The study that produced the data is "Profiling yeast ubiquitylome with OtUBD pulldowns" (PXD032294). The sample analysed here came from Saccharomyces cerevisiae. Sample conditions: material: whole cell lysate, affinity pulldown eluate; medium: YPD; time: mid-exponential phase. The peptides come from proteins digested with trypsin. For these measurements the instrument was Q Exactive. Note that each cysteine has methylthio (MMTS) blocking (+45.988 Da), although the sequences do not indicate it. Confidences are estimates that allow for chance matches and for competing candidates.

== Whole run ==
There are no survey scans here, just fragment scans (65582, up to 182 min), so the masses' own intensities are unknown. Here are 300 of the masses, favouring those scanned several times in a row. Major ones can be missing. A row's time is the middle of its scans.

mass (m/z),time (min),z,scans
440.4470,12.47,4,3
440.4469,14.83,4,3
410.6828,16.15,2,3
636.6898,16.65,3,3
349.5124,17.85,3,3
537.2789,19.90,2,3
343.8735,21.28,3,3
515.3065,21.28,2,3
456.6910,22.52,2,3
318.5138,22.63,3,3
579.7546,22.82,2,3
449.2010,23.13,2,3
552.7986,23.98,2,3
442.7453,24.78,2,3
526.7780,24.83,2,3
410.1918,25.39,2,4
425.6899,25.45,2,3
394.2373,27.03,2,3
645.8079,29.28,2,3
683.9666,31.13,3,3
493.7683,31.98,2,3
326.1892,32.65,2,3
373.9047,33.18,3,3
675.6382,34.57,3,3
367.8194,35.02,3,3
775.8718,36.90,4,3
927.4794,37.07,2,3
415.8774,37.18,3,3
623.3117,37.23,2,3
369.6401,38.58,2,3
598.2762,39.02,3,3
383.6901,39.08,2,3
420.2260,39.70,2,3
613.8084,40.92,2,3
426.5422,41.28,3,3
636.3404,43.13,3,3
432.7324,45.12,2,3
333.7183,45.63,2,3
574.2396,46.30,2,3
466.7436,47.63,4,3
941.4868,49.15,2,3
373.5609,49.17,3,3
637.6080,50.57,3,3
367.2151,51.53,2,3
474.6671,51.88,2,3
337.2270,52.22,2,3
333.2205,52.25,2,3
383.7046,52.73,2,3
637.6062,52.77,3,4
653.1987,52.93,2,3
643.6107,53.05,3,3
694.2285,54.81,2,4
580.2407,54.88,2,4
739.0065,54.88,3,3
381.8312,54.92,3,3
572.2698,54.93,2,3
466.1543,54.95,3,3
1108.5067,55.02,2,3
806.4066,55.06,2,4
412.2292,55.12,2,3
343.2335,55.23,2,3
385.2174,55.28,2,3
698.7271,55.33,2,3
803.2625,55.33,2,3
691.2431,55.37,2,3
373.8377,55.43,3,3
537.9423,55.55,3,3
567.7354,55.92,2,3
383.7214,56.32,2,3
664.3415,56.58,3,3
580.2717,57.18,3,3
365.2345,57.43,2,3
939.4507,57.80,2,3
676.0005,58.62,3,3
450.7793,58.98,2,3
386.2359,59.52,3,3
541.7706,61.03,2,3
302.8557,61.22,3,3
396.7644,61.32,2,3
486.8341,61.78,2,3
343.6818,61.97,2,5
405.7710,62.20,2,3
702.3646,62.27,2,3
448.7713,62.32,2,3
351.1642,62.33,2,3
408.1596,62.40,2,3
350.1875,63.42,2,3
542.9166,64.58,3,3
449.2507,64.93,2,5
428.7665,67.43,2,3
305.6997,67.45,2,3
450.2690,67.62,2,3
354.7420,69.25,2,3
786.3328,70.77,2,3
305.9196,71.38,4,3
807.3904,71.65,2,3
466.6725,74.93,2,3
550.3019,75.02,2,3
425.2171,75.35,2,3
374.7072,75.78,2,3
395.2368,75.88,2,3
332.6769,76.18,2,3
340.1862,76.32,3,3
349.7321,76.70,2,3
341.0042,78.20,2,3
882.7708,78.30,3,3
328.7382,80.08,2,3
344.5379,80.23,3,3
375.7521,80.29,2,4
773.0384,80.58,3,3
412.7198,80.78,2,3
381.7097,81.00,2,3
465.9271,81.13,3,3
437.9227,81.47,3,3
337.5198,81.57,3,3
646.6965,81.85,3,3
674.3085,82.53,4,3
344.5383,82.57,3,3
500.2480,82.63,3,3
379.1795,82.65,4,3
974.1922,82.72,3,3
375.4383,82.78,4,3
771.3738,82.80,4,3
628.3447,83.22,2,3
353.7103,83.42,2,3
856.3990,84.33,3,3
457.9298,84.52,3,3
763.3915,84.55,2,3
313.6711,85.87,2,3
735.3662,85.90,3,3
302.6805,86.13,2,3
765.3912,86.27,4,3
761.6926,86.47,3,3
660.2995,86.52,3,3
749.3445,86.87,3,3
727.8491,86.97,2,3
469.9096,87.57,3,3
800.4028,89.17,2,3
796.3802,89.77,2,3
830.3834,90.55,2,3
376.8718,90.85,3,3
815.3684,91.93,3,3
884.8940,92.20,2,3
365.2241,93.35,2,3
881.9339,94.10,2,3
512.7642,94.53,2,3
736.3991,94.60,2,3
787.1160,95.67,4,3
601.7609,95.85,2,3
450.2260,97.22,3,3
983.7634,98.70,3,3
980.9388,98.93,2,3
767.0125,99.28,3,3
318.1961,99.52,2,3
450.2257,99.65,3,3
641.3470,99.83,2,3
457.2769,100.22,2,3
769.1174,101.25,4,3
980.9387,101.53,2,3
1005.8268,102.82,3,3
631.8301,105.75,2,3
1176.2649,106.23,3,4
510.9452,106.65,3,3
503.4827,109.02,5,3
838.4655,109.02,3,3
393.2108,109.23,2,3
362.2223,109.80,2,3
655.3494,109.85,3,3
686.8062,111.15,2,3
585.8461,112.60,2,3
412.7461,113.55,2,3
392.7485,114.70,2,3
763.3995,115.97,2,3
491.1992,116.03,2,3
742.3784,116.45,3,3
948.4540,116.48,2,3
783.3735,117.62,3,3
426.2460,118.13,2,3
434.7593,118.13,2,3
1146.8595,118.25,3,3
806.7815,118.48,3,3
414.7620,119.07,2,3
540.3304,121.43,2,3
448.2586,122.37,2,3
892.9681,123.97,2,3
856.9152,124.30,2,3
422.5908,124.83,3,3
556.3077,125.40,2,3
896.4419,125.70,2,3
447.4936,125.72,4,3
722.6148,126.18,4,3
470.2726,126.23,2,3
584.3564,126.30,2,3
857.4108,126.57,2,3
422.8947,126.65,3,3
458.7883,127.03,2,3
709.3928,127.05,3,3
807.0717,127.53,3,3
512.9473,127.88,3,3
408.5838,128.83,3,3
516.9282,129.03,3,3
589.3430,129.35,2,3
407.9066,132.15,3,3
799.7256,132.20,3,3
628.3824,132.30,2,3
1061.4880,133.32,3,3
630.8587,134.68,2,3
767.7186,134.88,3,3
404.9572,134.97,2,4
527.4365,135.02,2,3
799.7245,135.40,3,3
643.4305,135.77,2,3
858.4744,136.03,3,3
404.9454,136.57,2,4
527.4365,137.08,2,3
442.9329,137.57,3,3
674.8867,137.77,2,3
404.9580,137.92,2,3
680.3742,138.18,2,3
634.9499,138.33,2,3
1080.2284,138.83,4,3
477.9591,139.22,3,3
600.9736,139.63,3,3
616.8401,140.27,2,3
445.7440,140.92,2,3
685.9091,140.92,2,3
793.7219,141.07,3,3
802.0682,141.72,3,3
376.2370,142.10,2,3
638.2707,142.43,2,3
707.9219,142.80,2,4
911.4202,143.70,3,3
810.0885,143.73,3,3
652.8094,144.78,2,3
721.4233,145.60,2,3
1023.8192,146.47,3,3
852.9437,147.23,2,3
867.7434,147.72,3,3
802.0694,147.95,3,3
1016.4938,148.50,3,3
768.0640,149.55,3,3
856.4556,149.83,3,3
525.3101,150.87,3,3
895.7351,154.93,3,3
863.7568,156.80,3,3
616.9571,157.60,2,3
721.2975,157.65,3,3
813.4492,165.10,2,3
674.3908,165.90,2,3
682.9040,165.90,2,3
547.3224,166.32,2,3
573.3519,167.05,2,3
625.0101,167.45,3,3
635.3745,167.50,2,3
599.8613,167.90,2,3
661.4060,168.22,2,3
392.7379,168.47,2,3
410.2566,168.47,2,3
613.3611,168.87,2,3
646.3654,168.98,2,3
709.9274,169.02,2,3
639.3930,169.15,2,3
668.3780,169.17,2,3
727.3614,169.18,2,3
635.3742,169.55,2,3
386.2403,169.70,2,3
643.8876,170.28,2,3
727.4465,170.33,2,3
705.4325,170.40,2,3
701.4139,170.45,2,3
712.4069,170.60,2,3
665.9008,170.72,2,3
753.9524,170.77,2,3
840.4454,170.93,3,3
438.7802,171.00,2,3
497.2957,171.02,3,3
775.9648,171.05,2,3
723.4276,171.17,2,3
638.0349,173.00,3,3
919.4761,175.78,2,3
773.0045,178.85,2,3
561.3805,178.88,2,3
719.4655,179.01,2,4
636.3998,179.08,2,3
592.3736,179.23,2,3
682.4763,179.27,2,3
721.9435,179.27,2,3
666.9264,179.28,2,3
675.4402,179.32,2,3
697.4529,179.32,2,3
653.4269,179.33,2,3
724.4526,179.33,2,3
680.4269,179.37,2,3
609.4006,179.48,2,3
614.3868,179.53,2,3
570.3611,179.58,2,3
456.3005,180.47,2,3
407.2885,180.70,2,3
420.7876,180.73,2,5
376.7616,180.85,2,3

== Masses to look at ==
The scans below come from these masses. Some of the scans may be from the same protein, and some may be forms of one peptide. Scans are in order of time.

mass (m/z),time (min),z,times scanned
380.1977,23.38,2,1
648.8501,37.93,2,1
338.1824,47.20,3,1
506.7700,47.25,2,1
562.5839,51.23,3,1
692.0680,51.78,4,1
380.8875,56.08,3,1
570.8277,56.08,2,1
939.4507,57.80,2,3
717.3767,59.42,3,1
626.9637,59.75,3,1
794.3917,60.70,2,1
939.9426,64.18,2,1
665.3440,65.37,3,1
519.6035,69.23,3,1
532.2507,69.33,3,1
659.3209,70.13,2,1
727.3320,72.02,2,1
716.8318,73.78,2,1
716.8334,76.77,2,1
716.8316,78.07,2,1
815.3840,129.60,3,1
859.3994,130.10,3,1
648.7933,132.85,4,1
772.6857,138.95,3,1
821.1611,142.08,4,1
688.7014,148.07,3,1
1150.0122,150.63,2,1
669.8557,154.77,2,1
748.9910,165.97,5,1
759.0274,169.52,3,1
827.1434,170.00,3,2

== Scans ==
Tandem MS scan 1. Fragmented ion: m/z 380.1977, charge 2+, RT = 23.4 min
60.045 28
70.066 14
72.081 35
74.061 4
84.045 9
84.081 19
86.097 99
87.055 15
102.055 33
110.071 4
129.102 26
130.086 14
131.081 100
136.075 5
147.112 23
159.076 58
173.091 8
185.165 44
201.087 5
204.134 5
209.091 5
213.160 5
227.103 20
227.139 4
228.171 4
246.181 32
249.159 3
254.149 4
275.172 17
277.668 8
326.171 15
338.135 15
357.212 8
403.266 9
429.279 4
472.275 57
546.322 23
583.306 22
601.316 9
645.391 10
Peptide candidates:
1) SAEPEVK (99%)
From: Eukaryotic initiation factor 4F subunit p150 (TIF4631, P39935)
Interpreted peaks: 60.045: a1, 70.066: imm. P, 72.081: imm. V, 84.045: imm. E-H2O, 84.081: imm. K-NH3, 102.055: imm. E, 129.102: y1-H2O, 130.086: y1-NH3, 131.081: a2, 147.112: y1, 159.076: b2, 173.091: int(AE-CO), 201.087: int(AE), 209.091: int(EP-H2O), 227.103: int(EP), 228.171: y2-H2O, 246.181: y2, 326.171: int(PEV), 357.212: y3-H2O, 472.275: y4, 583.306: y5-H2O, 601.316: y5

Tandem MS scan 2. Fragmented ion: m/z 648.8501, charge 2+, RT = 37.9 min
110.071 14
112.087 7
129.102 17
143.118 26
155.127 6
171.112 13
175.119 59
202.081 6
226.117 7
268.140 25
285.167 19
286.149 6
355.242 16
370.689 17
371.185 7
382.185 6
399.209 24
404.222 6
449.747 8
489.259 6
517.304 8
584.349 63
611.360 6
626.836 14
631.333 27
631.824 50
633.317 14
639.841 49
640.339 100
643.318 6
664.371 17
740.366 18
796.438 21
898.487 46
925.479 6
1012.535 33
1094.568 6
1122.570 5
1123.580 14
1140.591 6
Peptide candidates:
1) QRNPHFLTQR (95%)
From: Transcriptional activator of sulfur metabolism MET4 (MET4, P32389)
Interpreted peaks: 110.071: imm. H, 112.087: imm. R-NH3, 175.119: y1, 268.140: b2-NH3, 285.167: b2, 286.149: y2-NH3, 382.185: b3-NH3, 399.209: b3, 404.222: y3, 449.747: y7²⁺, 489.259: b8-NH3²⁺, 517.304: y4, 633.317: b5, 639.841: precursor-H2O²⁺, 640.339: precursor-NH3²⁺, 664.371: y5, 898.487: y7, 1012.535: y8, 1122.570: b9

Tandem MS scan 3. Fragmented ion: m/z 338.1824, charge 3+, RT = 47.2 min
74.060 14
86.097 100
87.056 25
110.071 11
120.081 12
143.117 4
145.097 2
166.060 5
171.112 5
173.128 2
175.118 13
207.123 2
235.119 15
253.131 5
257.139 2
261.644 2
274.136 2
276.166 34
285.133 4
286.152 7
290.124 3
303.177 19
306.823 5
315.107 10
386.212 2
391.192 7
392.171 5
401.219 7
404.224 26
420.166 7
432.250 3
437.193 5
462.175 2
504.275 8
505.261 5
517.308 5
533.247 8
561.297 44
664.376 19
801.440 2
Against scan 2, the neutral mass is about 284.16 Da lighter. Shared peaks include that scan's y1, y3, y4 and y5.
Peptide candidates:
1) NPHFLTQR (99%)
From: Transcriptional activator of sulfur metabolism MET4 (MET4, P32389)
Interpreted peaks: 74.060: imm. T, 86.097: imm. L/I, 87.056: a1, 110.071: imm. H, 120.081: imm. F, 175.118: y1, 207.123: int(PH-CO), 235.119: int(PH), 257.139: int(HF-CO), 285.133: int(HF), 286.152: y2-NH3, 303.177: y2, 386.212: y3-H2O, 401.219: y6²⁺, 404.224: y3, 517.308: y4, 664.376: y5, 801.440: y6

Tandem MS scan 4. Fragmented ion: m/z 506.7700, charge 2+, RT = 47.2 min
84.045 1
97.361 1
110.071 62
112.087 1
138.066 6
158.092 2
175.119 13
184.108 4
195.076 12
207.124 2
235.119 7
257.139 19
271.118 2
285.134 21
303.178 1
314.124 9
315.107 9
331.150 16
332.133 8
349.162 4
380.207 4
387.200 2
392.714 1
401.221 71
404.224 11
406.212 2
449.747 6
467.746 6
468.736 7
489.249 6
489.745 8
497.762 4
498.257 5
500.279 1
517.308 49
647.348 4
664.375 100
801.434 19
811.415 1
Same neutral mass as scan 3, at another charge and at about the same time. Recurring here: scan 3's y1, y2, y3, y4, y5, y6 and y6²⁺.
Peptide candidates:
1) NPHFLTQR (99%)
From: Transcriptional activator of sulfur metabolism MET4 (MET4, P32389)
Interpreted peaks: 84.045: imm. Q-NH3, 110.071: imm. H, 112.087: imm. R-NH3, 158.092: y1-NH3, 175.119: y1, 184.108: a2, 195.076: b2-NH3, 207.124: int(PH-CO), 235.119: int(PH), 257.139: int(HF-CO), 285.134: int(HF), 303.178: y2, 331.150: b3-H2O, 332.133: b3-NH3, 349.162: b3, 387.200: y3-NH3, 401.221: y6²⁺, 404.224: y3, 449.747: y7²⁺, 497.762: precursor-H2O²⁺, 498.257: precursor-NH3²⁺, 500.279: y4-NH3, 517.308: y4, 647.348: y5-NH3, 664.375: y5, 801.434: y6

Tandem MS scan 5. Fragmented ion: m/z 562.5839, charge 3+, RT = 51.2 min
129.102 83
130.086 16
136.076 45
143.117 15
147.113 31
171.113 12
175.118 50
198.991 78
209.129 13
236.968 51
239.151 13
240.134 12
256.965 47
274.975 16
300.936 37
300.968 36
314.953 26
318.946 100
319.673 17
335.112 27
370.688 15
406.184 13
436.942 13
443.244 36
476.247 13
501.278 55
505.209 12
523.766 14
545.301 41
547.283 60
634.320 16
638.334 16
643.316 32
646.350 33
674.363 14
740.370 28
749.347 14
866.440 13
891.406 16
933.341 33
Peptide candidates:
1) ETHHISGECVATAER (90%)
From: Argininosuccinate lyase (ARG4, P04076)
Interpreted peaks: 175.118: y1, 476.247: y4, 505.209: b4, 547.283: y5, 646.350: y6, 891.406: b8

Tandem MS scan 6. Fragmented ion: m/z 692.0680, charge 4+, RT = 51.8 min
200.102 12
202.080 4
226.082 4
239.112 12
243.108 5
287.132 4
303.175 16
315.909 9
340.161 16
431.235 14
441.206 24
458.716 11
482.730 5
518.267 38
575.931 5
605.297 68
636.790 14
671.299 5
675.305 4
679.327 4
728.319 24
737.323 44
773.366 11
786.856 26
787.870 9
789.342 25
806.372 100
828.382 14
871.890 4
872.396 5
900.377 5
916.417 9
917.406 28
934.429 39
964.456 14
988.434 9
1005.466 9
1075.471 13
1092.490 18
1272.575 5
Peptide candidates:
1) TTHTPNRSS[+79.9663]PLSNVTSAQNSSSQQR (70%)
2) TTHTPNRS[+79.9663]SPLSNVTSAQNSSSQQR (25%)
Localization is not certain.
From: Transcriptional activator of sulfur metabolism MET4 (MET4, P32389)
Interpreted peaks for the leading candidate: 200.102: int(AQ), 202.080: int(SN), 239.112: int(TH), 243.108: int(QN), 287.132: int(SAQ), 303.175: y2, 340.161: b3, 431.235: y3, 441.206: b4, 458.716: y8-H2O²⁺, 482.730: b9-H3PO4²⁺, 518.267: y4, 605.297: y5, 636.790: b11²⁺, 671.299: b12-H2O²⁺, 675.305: y6-NH3, 728.319: b13-H2O²⁺, 737.323: b13²⁺, 786.856: b14²⁺, 789.342: y7-NH3, 806.372: y7, 828.382: b15-H2O²⁺, 871.890: b16-H2O²⁺, 872.396: b16-H2O²⁺ M+1, 916.417: b17²⁺, 917.406: y8-NH3, 934.429: y8, 964.456: b9-H3PO4, 988.434: y9-NH3, 1005.466: y9, 1075.471: y10-NH3, 1092.490: y10, 1272.575: b11

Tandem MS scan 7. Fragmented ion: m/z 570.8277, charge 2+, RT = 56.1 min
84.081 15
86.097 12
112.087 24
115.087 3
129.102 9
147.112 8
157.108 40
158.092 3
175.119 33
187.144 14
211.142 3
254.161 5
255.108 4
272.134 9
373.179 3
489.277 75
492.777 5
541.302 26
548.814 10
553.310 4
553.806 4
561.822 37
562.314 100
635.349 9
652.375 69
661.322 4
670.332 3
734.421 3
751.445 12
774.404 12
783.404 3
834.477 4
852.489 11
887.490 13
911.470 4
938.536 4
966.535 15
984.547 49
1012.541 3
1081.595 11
Peptide candidates:
1) RPLIGDVTNR (99%)
From: Transcriptional activator of sulfur metabolism MET4 (MET4, P32389)
Interpreted peaks: 86.097: imm. L/I, 112.087: imm. R-NH3, 157.108: y1-H2O, 158.092: y1-NH3, 175.119: y1, 211.142: int(PL), 254.161: b2, 272.134: y2-NH3, 373.179: y3-NH3, 489.277: y4, 492.777: y9²⁺, 561.822: precursor-H2O²⁺, 562.314: precursor-NH3²⁺, 635.349: b6-NH3, 652.375: b6, 661.322: y6, 734.421: b7-NH3, 751.445: b7, 774.404: y7, 834.477: b8-H2O, 852.489: b8, 887.490: y8, 938.536: a9, 966.535: b9, 984.547: y9

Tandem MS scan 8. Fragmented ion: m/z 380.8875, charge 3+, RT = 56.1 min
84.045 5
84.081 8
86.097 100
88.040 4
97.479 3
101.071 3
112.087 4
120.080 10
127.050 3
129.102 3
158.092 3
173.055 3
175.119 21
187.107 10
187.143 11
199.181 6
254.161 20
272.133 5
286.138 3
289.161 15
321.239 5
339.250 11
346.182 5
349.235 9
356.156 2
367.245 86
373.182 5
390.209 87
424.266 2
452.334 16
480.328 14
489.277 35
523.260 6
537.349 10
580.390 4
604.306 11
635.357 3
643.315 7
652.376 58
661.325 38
Same neutral mass as scan 7, in a different charge state and at about the same time. Shared peaks include that scan's b2, b6, y1, y4 and y6.
Peptide candidates:
1) RPLIGDVTNR (99%)
From: Transcriptional activator of sulfur metabolism MET4 (MET4, P32389)
Interpreted peaks: 86.097: imm. L/I, 88.040: imm. D, 112.087: imm. R-NH3, 158.092: y1-NH3, 173.055: int(GD), 175.119: y1, 254.161: b2, 272.133: y2-NH3, 286.138: int(IGD), 289.161: y2, 339.250: a3, 349.235: b3-H2O, 367.245: b3, 373.182: y3-NH3, 390.209: y3, 452.334: a4, 480.328: b4, 489.277: y4, 537.349: b5, 604.306: y5, 643.315: y6-H2O, 652.376: b6, 661.325: y6

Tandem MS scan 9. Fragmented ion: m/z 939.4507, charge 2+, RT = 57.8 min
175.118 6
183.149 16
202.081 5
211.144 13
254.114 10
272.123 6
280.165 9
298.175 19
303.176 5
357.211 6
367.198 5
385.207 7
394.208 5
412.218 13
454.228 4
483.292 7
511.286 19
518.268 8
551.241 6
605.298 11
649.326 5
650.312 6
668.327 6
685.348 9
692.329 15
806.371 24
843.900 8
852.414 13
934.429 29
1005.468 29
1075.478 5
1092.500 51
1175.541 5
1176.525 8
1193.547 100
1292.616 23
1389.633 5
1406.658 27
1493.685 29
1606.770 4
Peptide candidates:
1) SSPLSNVTSAQNSSSQQR (99%)
From: Transcriptional activator of sulfur metabolism MET4 (MET4, P32389)
Interpreted peaks: 175.118: y1, 183.149: int(PL-CO), 202.081: int(SN), 211.144: int(PL), 254.114: b3-H2O, 272.123: b3, 280.165: int(SPL-H2O), 298.175: int(SPL), 303.176: y2, 357.211: a4, 367.198: b4-H2O, 385.207: b4, 412.218: int(PLSN), 454.228: b5-H2O, 511.286: int(PLSNV), 518.268: y4, 605.298: y5, 668.327: b7-NH3, 685.348: b7, 692.329: y6, 806.371: y7, 843.900: y16-NH3²⁺, 852.414: y16²⁺, 934.429: y8, 1005.468: y9, 1075.478: y10-NH3, 1092.500: y10, 1175.541: y11-H2O, 1176.525: y11-NH3, 1193.547: y11, 1292.616: y12, 1389.633: y13-NH3, 1406.658: y13, 1493.685: y14, 1606.770: y15

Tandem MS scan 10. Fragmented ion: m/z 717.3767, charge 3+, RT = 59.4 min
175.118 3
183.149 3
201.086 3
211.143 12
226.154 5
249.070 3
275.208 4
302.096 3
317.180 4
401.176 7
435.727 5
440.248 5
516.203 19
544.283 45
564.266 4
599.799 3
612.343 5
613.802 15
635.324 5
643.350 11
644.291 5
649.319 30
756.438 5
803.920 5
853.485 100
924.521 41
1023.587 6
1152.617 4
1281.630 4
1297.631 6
Peptide candidates:
1) REDDKPKEEVAPLVPSANR (99%)
From: Eukaryotic initiation factor 4F subunit p150 (TIF4631, P39935)
Interpreted peaks: 175.118: y1, 183.149: int(PL-CO), 211.143: int(PL), 226.154: int(KP), 401.176: b3, 516.203: b4, 544.283: y5, 564.266: b9²⁺, 613.802: b10²⁺, 643.350: y6, 644.291: b5, 649.319: b11²⁺, 756.438: y7, 803.920: b14²⁺, 853.485: y8, 924.521: y9, 1023.587: y10, 1297.631: b11

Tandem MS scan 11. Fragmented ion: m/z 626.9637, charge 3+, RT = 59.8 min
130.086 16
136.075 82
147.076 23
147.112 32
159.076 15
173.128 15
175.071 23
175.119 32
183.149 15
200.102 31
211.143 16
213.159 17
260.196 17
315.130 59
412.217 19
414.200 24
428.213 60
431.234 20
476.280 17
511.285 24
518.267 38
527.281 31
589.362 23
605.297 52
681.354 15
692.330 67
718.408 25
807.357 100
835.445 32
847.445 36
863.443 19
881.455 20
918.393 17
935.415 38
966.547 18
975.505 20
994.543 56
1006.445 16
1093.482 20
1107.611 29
Relative to scan 9, this peptide measures about 0.98 Da heavier. The peaks in common include that scan's y1, y4, y5 and y6. Moved by the same mass: that scan's y7 to 807.357, y8 to 935.415, y9 to 1006.445, y10 to 1093.482.
Peptide candidates:
1) SSPLSNVTSAQN[+0.9840]SSSQQR (99%)
From: Transcriptional activator of sulfur metabolism MET4 (MET4, P32389)
Interpreted peaks: 147.076: a2, 175.071: b2, 175.119: y1, 315.130: int(AQN[+0.9840]), 412.217: int(PLSN), 431.234: y3, 511.285: int(PLSNV), 518.267: y4, 605.297: y5, 692.330: y6, 807.357: y7, 918.393: y8-NH3, 935.415: y8, 1006.445: y9, 1093.482: y10

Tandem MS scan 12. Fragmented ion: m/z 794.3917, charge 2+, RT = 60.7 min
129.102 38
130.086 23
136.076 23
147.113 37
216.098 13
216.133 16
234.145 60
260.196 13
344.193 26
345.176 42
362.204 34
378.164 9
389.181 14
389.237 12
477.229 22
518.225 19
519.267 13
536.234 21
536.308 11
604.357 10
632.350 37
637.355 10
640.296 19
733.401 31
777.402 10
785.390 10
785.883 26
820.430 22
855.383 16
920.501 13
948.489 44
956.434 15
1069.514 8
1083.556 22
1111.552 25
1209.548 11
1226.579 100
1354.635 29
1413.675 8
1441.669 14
Peptide candidates:
1) RNTFLTSQYDQSK (99%)
From: Transcriptional activator of sulfur metabolism MET4 (MET4, P32389)
Interpreted peaks: 129.102: y1-H2O, 130.086: y1-NH3, 136.076: imm. Y, 147.113: y1, 216.098: int(NT), 216.133: y2-H2O, 234.145: y2, 344.193: y3-H2O, 345.176: y3-NH3, 362.204: y3, 477.229: y4, 519.267: b4, 604.357: a5, 632.350: b5, 640.296: y5, 733.401: b6, 785.390: precursor-H2O²⁺, 785.883: precursor-NH3²⁺, 820.430: b7, 855.383: y7, 948.489: b8, 956.434: y8, 1069.514: y9, 1083.556: a9, 1111.552: b9, 1209.548: b10-NH3, 1226.579: b10, 1354.635: b11, 1413.675: y12-H2O, 1441.669: b12

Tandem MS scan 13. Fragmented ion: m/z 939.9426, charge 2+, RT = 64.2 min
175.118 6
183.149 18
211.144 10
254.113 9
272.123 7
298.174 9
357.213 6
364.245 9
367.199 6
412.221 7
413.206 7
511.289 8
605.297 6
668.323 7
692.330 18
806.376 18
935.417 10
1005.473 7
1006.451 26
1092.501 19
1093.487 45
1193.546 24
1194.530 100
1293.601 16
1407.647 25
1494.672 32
The same neutral mass as scan 11, in a different charge state, but 4 min later. A modification may sit on another residue here, which would move the fragments between the two sites. The peaks in common include scan 11's y1, y5, y6, y8, y9 and y10.
Peptide candidates:
1) SSPLSNVTSAQ[+0.9840]NSSSQQR (85%)
2) SSPLSNVTSAQN[+0.9840]SSSQQR (10%)
Localization is not certain.
From: Transcriptional activator of sulfur metabolism MET4 (MET4, P32389)
Interpreted peaks for the leading candidate: 175.118: y1, 183.149: int(PL-CO), 211.144: int(PL), 254.113: b3-H2O, 272.123: b3, 298.174: int(SPL), 367.199: b4-H2O, 412.221: int(PLSN), 511.289: int(PLSNV), 605.297: y5, 668.323: b7-NH3, 692.330: y6, 806.376: y7, 935.417: y8, 1006.451: y9, 1093.487: y10, 1194.530: y11, 1293.601: y12, 1407.647: y13, 1494.672: y14

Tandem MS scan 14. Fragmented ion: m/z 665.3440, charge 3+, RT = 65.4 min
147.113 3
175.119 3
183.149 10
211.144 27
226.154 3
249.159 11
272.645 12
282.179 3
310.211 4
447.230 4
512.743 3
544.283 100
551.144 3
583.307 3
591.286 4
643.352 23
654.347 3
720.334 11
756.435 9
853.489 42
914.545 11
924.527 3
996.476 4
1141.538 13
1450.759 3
Relative to scan 10, the neutral mass is about 156.10 Da lighter. Shared peaks include scan 10's y1, y5, y6, y7, y8 and y9. Shifted by that mass: that scan's b11 to 1141.538 (b10 here).
Peptide candidates:
1) EDDKPKEEVAPLVPSANR (90%)
From: Eukaryotic initiation factor 4F subunit p150 (TIF4631, P39935)
Interpreted peaks: 175.119: y1, 183.149: int(PL-CO), 211.144: int(PL), 226.154: int(KP), 272.645: y5²⁺, 282.179: int(APL), 310.211: int(PLV), 447.230: y4, 544.283: y5, 583.307: int(PKEEV), 643.352: y6, 654.347: int(PKEEVA), 756.435: y7, 853.489: y8, 924.527: y9, 1141.538: b10

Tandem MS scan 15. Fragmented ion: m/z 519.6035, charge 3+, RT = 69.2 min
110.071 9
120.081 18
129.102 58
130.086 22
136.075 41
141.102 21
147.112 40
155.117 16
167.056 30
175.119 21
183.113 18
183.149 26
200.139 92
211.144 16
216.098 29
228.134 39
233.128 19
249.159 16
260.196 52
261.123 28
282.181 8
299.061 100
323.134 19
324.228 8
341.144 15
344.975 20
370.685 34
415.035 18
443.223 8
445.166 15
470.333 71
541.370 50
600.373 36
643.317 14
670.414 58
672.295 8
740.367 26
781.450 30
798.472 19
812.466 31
Peptide candidates:
1) NINTNDSQEAPILK (99%)
From: Transcriptional activator of sulfur metabolism MET4 (MET4, P32389)
Interpreted peaks: 129.102: y1-H2O, 130.086: y1-NH3, 147.112: y1, 183.149: int(PI-CO), 200.139: a2, 211.144: int(PI), 216.098: int(NT), 228.134: b2, 260.196: y2, 282.181: int(API), 324.228: int(PIL), 443.223: b4, 445.166: int(NTND), 470.333: y4, 541.370: y5, 670.414: y6, 672.295: b6, 781.450: y7-NH3, 798.472: y7

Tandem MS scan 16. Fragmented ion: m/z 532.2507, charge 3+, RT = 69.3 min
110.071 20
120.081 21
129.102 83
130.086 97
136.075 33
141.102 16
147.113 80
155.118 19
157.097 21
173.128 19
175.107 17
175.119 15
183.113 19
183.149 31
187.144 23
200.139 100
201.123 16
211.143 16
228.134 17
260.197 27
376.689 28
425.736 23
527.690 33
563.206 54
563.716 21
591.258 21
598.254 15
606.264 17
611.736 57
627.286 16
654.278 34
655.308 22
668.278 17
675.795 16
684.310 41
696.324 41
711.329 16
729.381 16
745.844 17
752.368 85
Peptide candidates:
1) NINTNDSQEAPILK, carrying a calcium ion in place of two protons (+37.947 Da) at an undetermined site (40%)
From: Transcriptional activator of sulfur metabolism MET4 (MET4, P32389), if the peptide is right
Interpreted peaks: 129.102: y1-H2O, 130.086: y1-NH3, 147.113: y1, 187.144: y3²⁺, 200.139: a2, 228.134: b2, 260.197: y2, 627.286: y11²⁺, 675.795: y12-NH3²⁺, 684.310: y12²⁺

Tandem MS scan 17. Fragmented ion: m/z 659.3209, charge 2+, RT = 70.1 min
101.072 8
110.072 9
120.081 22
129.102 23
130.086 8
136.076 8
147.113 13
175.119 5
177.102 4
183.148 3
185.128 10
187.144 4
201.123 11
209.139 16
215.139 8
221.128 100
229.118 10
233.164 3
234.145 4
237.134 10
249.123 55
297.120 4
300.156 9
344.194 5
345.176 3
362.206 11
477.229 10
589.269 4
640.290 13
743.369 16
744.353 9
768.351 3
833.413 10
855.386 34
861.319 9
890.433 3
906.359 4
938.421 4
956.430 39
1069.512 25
Compared with scan 12, the neutral mass is about 270.14 Da lighter. Shared peaks include that scan's y1, y2, y4, y5, y7 and y9. Moved by the same mass: scan 12's b4 to 249.123 (b2 here), b5 to 362.206 (b3 here), b10 to 956.430 (b8 here).
Peptide candidates:
1) TFLTSQYDQSK (99%)
From: Transcriptional activator of sulfur metabolism MET4 (MET4, P32389)
Interpreted peaks: 101.072: imm. Q, 120.081: imm. F, 129.102: y1-H2O, 130.086: y1-NH3, 136.076: imm. Y, 147.113: y1, 187.144: int(LT-CO), 215.139: int(LT), 221.128: a2, 234.145: y2, 249.123: b2, 344.194: b3-H2O, 345.176: y3-NH3, 362.206: b3, 477.229: y4, 640.290: y5, 768.351: y6, 855.386: y7, 938.421: b8-H2O, 956.430: b8, 1069.512: y9

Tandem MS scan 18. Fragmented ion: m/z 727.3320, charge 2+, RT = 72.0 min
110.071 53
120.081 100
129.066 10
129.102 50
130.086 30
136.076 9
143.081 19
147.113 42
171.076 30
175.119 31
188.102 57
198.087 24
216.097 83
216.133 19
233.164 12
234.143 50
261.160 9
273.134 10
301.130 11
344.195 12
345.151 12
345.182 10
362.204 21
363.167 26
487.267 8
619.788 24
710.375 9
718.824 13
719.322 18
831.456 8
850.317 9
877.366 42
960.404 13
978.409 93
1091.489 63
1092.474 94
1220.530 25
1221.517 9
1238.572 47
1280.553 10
Against scan 12, the neutral mass is about 134.12 Da lighter. The peaks in common include that scan's y1, y2 and y3. Moved by the same mass: scan 12's b10 to 1092.474 (b9 here), b11 to 1220.530 (b10 here).
Peptide candidates:
1) NTFLTSQYDQSK, carrying a sodium ion in place of a proton (+21.982 Da) at an undetermined site (90%)
From: Transcriptional activator of sulfur metabolism MET4 (MET4, P32389)
Interpreted peaks: 120.081: imm. F, 129.102: y1-H2O, 130.086: y1-NH3, 136.076: imm. Y, 147.113: y1, 188.102: a2, 198.087: b2-H2O, 216.097: b2, 216.133: y2-H2O, 233.164: int(FL-CO), 234.143: y2, 261.160: int(FL), 344.195: y3-H2O, 345.151: b3-H2O, 345.182: y3-NH3, 362.204: y3, 363.167: b3, 619.788: y10²⁺, 718.824: precursor-NH3²⁺, 719.322: precursor-NH3²⁺ M+1, 877.366: y7, 960.404: y8-H2O, 978.409: y8, 1091.489: y9, 1092.474: b9, 1220.530: b10, 1221.517: y10-NH3, 1238.572: y10

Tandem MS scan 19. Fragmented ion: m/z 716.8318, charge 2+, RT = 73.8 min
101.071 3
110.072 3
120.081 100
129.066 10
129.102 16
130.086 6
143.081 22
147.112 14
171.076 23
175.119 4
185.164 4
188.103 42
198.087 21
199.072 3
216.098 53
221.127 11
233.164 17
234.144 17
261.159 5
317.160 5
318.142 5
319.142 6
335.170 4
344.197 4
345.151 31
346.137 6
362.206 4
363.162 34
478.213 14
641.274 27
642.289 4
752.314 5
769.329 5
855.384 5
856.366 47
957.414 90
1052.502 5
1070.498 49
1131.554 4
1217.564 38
Against scan 18, the neutral mass is about 21.00 Da lighter. The peaks in common include that scan's b2, b3, y1 and y2. Moved by the same mass: scan 18's y7 to 856.366, y8 to 957.414, y10 to 1217.564.
Peptide candidates:
1) NTFLTSQYDQ[+0.9840]SK (80%)
From: Transcriptional activator of sulfur metabolism MET4 (MET4, P32389), if the peptide is right
Interpreted peaks: 101.071: imm. Q, 120.081: imm. F, 129.102: y1-H2O, 130.086: y1-NH3, 147.112: y1, 188.103: a2, 198.087: b2-H2O, 199.072: b2-NH3, 216.098: b2, 233.164: int(FL-CO), 234.144: y2, 261.159: int(FL), 335.170: a3, 344.197: int(TFL-H2O), 345.151: b3-H2O, 346.137: b3-NH3, 362.206: int(TFL), 363.162: b3, 478.213: y4, 641.274: y5, 752.314: y6-NH3, 769.329: y6, 856.366: y7, 957.414: y8, 1217.564: y10

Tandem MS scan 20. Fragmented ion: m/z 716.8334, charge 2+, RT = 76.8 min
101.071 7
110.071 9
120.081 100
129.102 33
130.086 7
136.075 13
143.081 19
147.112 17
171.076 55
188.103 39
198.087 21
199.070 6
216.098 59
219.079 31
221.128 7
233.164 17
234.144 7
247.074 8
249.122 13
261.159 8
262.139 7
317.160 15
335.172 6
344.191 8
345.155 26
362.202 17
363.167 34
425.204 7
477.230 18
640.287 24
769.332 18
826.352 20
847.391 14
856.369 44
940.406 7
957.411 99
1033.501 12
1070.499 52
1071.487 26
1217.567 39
Against scan 18, the neutral mass is about 21.00 Da lighter. Recurring here: that scan's b2, b3, y1, y2 and y3. Shifted by that mass: that scan's y7 to 856.369, y8 to 957.411, y9 to 1070.499, y10 to 1217.567.
Peptide candidates:
1) NTFLTSQ[+0.9840]YDQSK (99%)
From: Transcriptional activator of sulfur metabolism MET4 (MET4, P32389)
Interpreted peaks: 101.071: imm. Q, 120.081: imm. F, 129.102: y1-H2O, 130.086: y1-NH3, 136.075: imm. Y, 147.112: y1, 188.103: a2, 198.087: b2-H2O, 199.070: b2-NH3, 216.098: b2, 221.128: int(TF-CO), 233.164: int(FL-CO), 234.144: y2, 249.122: int(TF), 261.159: int(FL), 335.172: a3, 344.191: y3-H2O, 345.155: b3-H2O, 362.202: y3, 363.167: b3, 477.230: y4, 640.287: y5, 769.332: y6, 856.369: y7, 957.411: y8, 1070.499: y9, 1217.567: y10

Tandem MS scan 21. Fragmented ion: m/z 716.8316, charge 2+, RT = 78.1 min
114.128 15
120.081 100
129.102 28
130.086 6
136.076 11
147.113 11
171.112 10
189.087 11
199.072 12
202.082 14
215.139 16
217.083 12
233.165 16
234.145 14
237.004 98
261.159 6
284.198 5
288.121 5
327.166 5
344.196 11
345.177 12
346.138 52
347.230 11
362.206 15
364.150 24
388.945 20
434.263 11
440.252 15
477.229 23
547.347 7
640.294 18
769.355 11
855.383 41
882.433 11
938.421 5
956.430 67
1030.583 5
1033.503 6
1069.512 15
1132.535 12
Same precursor as scan 20. A modification may sit on another residue here, which would move the fragments between the two sites. The peaks in common include scan 20's y1, y2, y3 and y5.
Peptide candidates:
1) N[+0.9840]TFLTSQYDQSK (99%)
From: Transcriptional activator of sulfur metabolism MET4 (MET4, P32389)
Interpreted peaks: 120.081: imm. F, 129.102: y1-H2O, 130.086: y1-NH3, 136.076: imm. Y, 147.113: y1, 189.087: a2, 199.072: b2-H2O, 215.139: int(LT), 217.083: b2, 233.165: int(FL-CO), 234.145: y2, 261.159: int(FL), 344.196: y3-H2O, 345.177: y3-NH3, 346.138: b3-H2O, 362.206: y3, 364.150: b3, 477.229: b4, 640.294: y5, 855.383: y7, 938.421: b8-H2O, 956.430: b8, 1069.512: y9

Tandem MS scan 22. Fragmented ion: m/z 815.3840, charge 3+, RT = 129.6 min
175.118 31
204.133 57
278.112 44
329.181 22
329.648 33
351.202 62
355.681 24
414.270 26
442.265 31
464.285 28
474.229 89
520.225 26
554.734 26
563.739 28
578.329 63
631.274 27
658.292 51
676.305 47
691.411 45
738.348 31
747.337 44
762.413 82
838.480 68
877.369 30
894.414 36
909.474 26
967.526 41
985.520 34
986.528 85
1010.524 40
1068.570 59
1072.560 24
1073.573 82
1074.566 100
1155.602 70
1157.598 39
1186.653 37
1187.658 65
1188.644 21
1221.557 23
Peptide candidates:
1) KQEQSHEGDSYSTEFINLFGK (99%)
From: Transcriptional activator of sulfur metabolism MET4 (MET4, P32389)
Interpreted peaks: 204.133: y2, 351.202: y3, 464.285: y4, 520.225: b9²⁺, 554.734: b10-H2O²⁺, 563.739: b10²⁺, 578.329: y5, 691.411: y6, 738.348: b6, 838.480: y7, 877.369: b15²⁺, 967.526: y8, 1068.570: y9, 1155.602: y10

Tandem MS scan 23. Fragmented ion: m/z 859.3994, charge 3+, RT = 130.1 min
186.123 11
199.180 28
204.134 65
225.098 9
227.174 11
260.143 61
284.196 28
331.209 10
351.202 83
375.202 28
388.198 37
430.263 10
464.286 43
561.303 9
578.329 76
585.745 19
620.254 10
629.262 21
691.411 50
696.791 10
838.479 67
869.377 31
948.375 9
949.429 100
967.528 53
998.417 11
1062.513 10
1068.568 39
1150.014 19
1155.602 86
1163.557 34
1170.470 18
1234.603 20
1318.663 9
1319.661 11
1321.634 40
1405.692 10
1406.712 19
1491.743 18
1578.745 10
Peptide candidates:
1) MKQEQSHEGDSYSTEFINLFGK picked at isotope +1 (90%)
From: Transcriptional activator of sulfur metabolism MET4 (MET4, P32389)
Interpreted peaks: 186.123: y2-H2O, 204.134: y2, 225.098: int(SH), 260.143: b2, 351.202: y3, 375.202: int(FIN), 388.198: b3, 464.286: y4, 561.303: y5-NH3, 578.329: y5, 585.745: b10²⁺, 620.254: b11-H2O²⁺, 629.262: b11²⁺, 691.411: y6, 838.479: y7, 967.528: y8, 1068.568: y9, 1150.014: y20-NH3²⁺, 1155.602: y10, 1170.470: b10, 1318.663: y11, 1319.661: y11 M+1, 1405.692: y12

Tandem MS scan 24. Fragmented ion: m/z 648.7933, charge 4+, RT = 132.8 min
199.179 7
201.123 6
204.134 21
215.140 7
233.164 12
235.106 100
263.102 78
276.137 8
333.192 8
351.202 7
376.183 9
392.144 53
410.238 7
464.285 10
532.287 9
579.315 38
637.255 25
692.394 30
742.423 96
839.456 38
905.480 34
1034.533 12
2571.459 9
Against scan 22, this peptide measures about 148.01 Da heavier. Recurring here: that scan's y2, y3 and y4.
Peptide candidates:
1) M[+15.9949]KQEQSHEGDSYSTEFIN[+0.9840]LFGK (90%)
From: Transcriptional activator of sulfur metabolism MET4 (MET4, P32389)
Interpreted peaks: 204.134: y2, 276.137: b2, 333.192: y3-H2O, 351.202: y3, 376.183: int(FIN[+0.9840]), 464.285: y4, 579.315: y5, 637.255: b11²⁺, 692.394: y6, 839.456: y7

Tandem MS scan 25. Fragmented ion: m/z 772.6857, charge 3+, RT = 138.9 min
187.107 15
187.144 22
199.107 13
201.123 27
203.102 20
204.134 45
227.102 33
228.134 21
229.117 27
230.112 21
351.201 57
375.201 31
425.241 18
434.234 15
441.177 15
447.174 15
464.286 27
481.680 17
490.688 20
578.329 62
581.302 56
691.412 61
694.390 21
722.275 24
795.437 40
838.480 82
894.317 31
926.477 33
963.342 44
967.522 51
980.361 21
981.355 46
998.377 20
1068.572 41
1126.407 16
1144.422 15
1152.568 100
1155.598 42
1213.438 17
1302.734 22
Compared with scan 22, this peptide measures about 128.09 Da lighter. Recurring here: that scan's y3, y4, y5, y6, y7, y8, y9 and y10.
Peptide candidates:
1) QEQSHEGDSYSTEFINLFGK (99%)
From: Transcriptional activator of sulfur metabolism MET4 (MET4, P32389)
Interpreted peaks: 187.107: y2-NH3, 204.134: y2, 228.134: int(IN), 230.112: a2, 351.201: y3, 375.201: int(FIN), 447.174: b8-H2O²⁺, 464.286: y4, 490.688: b9-H2O²⁺, 578.329: y5, 691.412: y6, 722.275: b6-NH3, 838.480: y7, 894.317: b8-NH3, 967.522: y8, 980.361: b9-H2O, 981.355: b9-NH3, 998.377: b9, 1068.572: y9, 1144.422: b10-NH3, 1155.598: y10

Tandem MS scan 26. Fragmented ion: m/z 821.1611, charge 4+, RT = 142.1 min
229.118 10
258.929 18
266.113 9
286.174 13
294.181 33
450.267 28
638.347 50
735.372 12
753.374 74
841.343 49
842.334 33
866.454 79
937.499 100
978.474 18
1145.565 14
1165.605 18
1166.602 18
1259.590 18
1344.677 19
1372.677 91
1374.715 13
Peptide candidates: no confident match

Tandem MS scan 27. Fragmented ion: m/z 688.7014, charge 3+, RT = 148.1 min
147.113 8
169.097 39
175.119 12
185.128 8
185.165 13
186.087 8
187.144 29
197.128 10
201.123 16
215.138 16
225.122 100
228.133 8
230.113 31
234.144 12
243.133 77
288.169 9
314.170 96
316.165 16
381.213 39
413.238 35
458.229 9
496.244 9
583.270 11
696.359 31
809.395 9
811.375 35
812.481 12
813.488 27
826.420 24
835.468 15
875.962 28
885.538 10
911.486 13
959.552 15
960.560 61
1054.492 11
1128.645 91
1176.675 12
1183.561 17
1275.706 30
Peptide candidates:
1) [+42.0106]-SLAVLLNKEDKDISDFSK (99%)
From: Chromatin-remodeling ATPase INO80 (INO80, P53115)
Interpreted peaks: 147.113: y1, 185.128: int(LA), 201.123: int(IS), 215.138: a2, 225.122: b2-H2O, 228.133: int(LN), 234.144: y2, 243.133: b2, 314.170: b3, 381.213: y3, 413.238: b4, 496.244: y4, 583.270: y5, 696.359: y6, 811.375: y7, 826.420: y14²⁺, 875.962: y15²⁺, 911.486: y16²⁺, 1054.492: y9, 1183.561: y10

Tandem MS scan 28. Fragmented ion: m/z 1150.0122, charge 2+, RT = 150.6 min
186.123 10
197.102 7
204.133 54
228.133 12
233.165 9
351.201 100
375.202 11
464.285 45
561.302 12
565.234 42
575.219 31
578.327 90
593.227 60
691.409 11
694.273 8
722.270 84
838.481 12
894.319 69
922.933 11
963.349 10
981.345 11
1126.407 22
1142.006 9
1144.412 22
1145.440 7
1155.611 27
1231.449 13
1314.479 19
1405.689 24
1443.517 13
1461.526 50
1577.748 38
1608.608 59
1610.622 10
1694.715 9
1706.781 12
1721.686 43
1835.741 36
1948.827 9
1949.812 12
Compared with scan 25, this peptide measures about 17.03 Da lighter. The peaks in common include scan 25's y2, y3, y4, y5, y6, y7 and y10. Moved by the same mass: that scan's b9 to 981.345.
Peptide candidates:
1) [-17.0265]-QEQSHEGDSYSTEFINLFGK (99%)
From: Transcriptional activator of sulfur metabolism MET4 (MET4, P32389)
Interpreted peaks: 186.123: y2-H2O, 204.133: y2, 228.133: int(IN), 351.201: y3, 375.202: int(FIN), 464.285: y4, 561.302: y5-NH3, 565.234: a5, 575.219: b5-H2O, 578.327: y5, 593.227: b5, 691.409: y6, 694.273: a6, 722.270: b6, 838.481: y7, 894.319: b8, 963.349: b9-H2O, 981.345: b9, 1126.407: b10-H2O, 1144.412: b10, 1155.611: y10, 1231.449: b11, 1314.479: b12-H2O, 1405.689: y12, 1443.517: b13-H2O, 1461.526: b13, 1577.748: y14, 1608.608: b14, 1706.781: y15, 1721.686: b15, 1835.741: b16, 1948.827: b17

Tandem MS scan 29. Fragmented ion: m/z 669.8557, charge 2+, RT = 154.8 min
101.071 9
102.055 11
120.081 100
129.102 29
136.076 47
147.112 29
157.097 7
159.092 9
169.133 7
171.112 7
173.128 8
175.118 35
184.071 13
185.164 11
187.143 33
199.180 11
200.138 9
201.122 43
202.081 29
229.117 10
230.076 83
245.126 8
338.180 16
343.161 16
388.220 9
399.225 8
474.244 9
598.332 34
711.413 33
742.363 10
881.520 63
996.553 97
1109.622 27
Peptide candidates: unassigned

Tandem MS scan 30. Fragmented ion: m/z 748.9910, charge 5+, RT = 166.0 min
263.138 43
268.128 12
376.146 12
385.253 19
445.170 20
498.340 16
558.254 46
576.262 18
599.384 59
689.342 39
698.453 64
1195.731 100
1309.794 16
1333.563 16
Peptide candidates:
1) VDSNSDNNSSNKAPNITVPDYSIIPTSVLVTLLPR (60%)
From: Transcriptional activator of sulfur metabolism MET4 (MET4, P32389), if the peptide is right
Interpreted peaks: 376.146: int(PDY), 385.253: y3, 498.340: y4, 576.262: int(PDYSI), 599.384: y5, 689.342: int(PDYSII), 698.453: y6, 1195.731: y11, 1333.563: b13

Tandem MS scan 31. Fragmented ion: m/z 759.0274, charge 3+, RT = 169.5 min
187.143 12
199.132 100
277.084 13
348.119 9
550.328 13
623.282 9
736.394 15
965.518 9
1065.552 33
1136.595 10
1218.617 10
Peptide candidates:
1) M[+15.9949]EAALTM[+15.9949]DMLATDLADYLVR (45%)
2) M[+15.9949]EAALTMDM[+15.9949]LATDLADYLVR (40%)
Localization is not certain.
From: Argininosuccinate lyase (ARG4, P04076)
Interpreted peaks for the leading candidate: 277.084: b2, 348.119: b3, 550.328: y4, 736.394: y6, 1065.552: y9, 1136.595: y10

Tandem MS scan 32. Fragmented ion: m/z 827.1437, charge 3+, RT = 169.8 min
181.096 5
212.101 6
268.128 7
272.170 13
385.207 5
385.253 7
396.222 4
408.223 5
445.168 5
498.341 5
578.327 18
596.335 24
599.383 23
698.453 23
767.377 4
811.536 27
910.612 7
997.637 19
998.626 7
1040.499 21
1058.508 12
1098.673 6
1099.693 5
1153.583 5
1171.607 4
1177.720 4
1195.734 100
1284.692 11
Peptide candidates:
1) APNITVPDYSIIPTSVLVTLLPR (99%)
From: Transcriptional activator of sulfur metabolism MET4 (MET4, P32389)
Interpreted peaks: 212.101: int(PN), 272.170: y2, 385.207: int(PTSV), 385.253: y3, 396.222: b4, 498.341: y4, 578.327: b6-H2O, 596.335: b6, 599.383: y5, 698.453: y6, 811.536: y7, 910.612: y8, 997.637: y9, 1040.499: b10-H2O, 1058.508: b10, 1098.673: y10, 1153.583: b11-H2O, 1171.607: b11, 1177.720: y11-H2O, 1195.734: y11, 1284.692: b12

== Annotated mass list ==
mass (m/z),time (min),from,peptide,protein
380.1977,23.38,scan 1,SAEPEVK,TIF4631
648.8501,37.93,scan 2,QRNPHFLTQR,MET4
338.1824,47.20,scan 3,NPHFLTQR,MET4
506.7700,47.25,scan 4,NPHFLTQR,MET4
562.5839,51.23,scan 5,ETHHISGECVATAER,ARG4
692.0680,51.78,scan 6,TTHTPNRSS[+79.9663]PLSNVTSAQNSSSQQR (site uncertain),MET4
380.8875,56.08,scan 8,RPLIGDVTNR,MET4
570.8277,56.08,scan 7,RPLIGDVTNR,MET4
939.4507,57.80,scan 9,SSPLSNVTSAQNSSSQQR,MET4
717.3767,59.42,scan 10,REDDKPKEEVAPLVPSANR,TIF4631
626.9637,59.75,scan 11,SSPLSNVTSAQN[+0.9840]SSSQQR,MET4
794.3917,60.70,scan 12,RNTFLTSQYDQSK,MET4
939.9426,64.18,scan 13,SSPLSNVTSAQ[+0.9840]NSSSQQR (site uncertain),MET4
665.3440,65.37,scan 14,EDDKPKEEVAPLVPSANR,TIF4631
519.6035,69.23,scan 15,NINTNDSQEAPILK,MET4
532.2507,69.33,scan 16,"NINTNDSQEAPILK, carrying a calcium ion in place of two protons (+37.947 Da) at an undetermined site (only a guess)","MET4, if the peptide is right"
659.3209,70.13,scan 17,TFLTSQYDQSK,MET4
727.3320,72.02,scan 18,NTFLTSQYDQSK + a sodium ion in place of a proton (+21.982 Da) (site open),MET4
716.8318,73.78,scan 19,NTFLTSQYDQ[+0.9840]SK (uncertain),"MET4, if the peptide is right"
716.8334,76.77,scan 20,NTFLTSQ[+0.9840]YDQSK,MET4
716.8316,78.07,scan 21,N[+0.9840]TFLTSQYDQSK,MET4
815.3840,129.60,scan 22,KQEQSHEGDSYSTEFINLFGK,MET4
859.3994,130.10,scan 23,MKQEQSHEGDSYSTEFINLFGK picked at isotope +1,MET4
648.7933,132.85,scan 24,M[+15.9949]KQEQSHEGDSYSTEFIN[+0.9840]LFGK,MET4
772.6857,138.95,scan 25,QEQSHEGDSYSTEFINLFGK,MET4
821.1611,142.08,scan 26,unlabelled,-
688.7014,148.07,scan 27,[+42.0106]-SLAVLLNKEDKDISDFSK,INO80
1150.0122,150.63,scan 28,[-17.0265]-QEQSHEGDSYSTEFINLFGK,MET4
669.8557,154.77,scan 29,unlabelled,-
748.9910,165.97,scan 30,VDSNSDNNSSNKAPNITVPDYSIIPTSVLVTLLPR (uncertain),"MET4, if the peptide is right"
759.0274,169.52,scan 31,M[+15.9949]EAALTM[+15.9949]DMLATDLADYLVR (site uncertain),ARG4
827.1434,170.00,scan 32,APNITVPDYSIIPTSVLVTLLPR,MET4

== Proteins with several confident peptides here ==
- Scans 1, 10 and 14: 3 peptides of Eukaryotic initiation factor 4F subunit p150 (TIF4631, P39935). These scans cover residues 267-273 and 560-578 of its 952 residues.
- Scans 2, 3, 4, 6, 7, 8, 9, 11, 12, 13, 15, 17, 18, 20, 21, 22, 23, 24, 25, 28 and 32: 13 peptides of Transcriptional activator of sulfur metabolism MET4 (MET4, P32389). These scans cover residues 1-22, 66-75, 194-216, 299-323, 342-364 and 410-423 of its 672 residues. Scans 16, 19 and 30 may belong here too.
- Scans 5 and 31: 2 peptides of Argininosuccinate lyase (ARG4, P04076). These scans cover residues 362-381 and 388-402 of its 463 residues.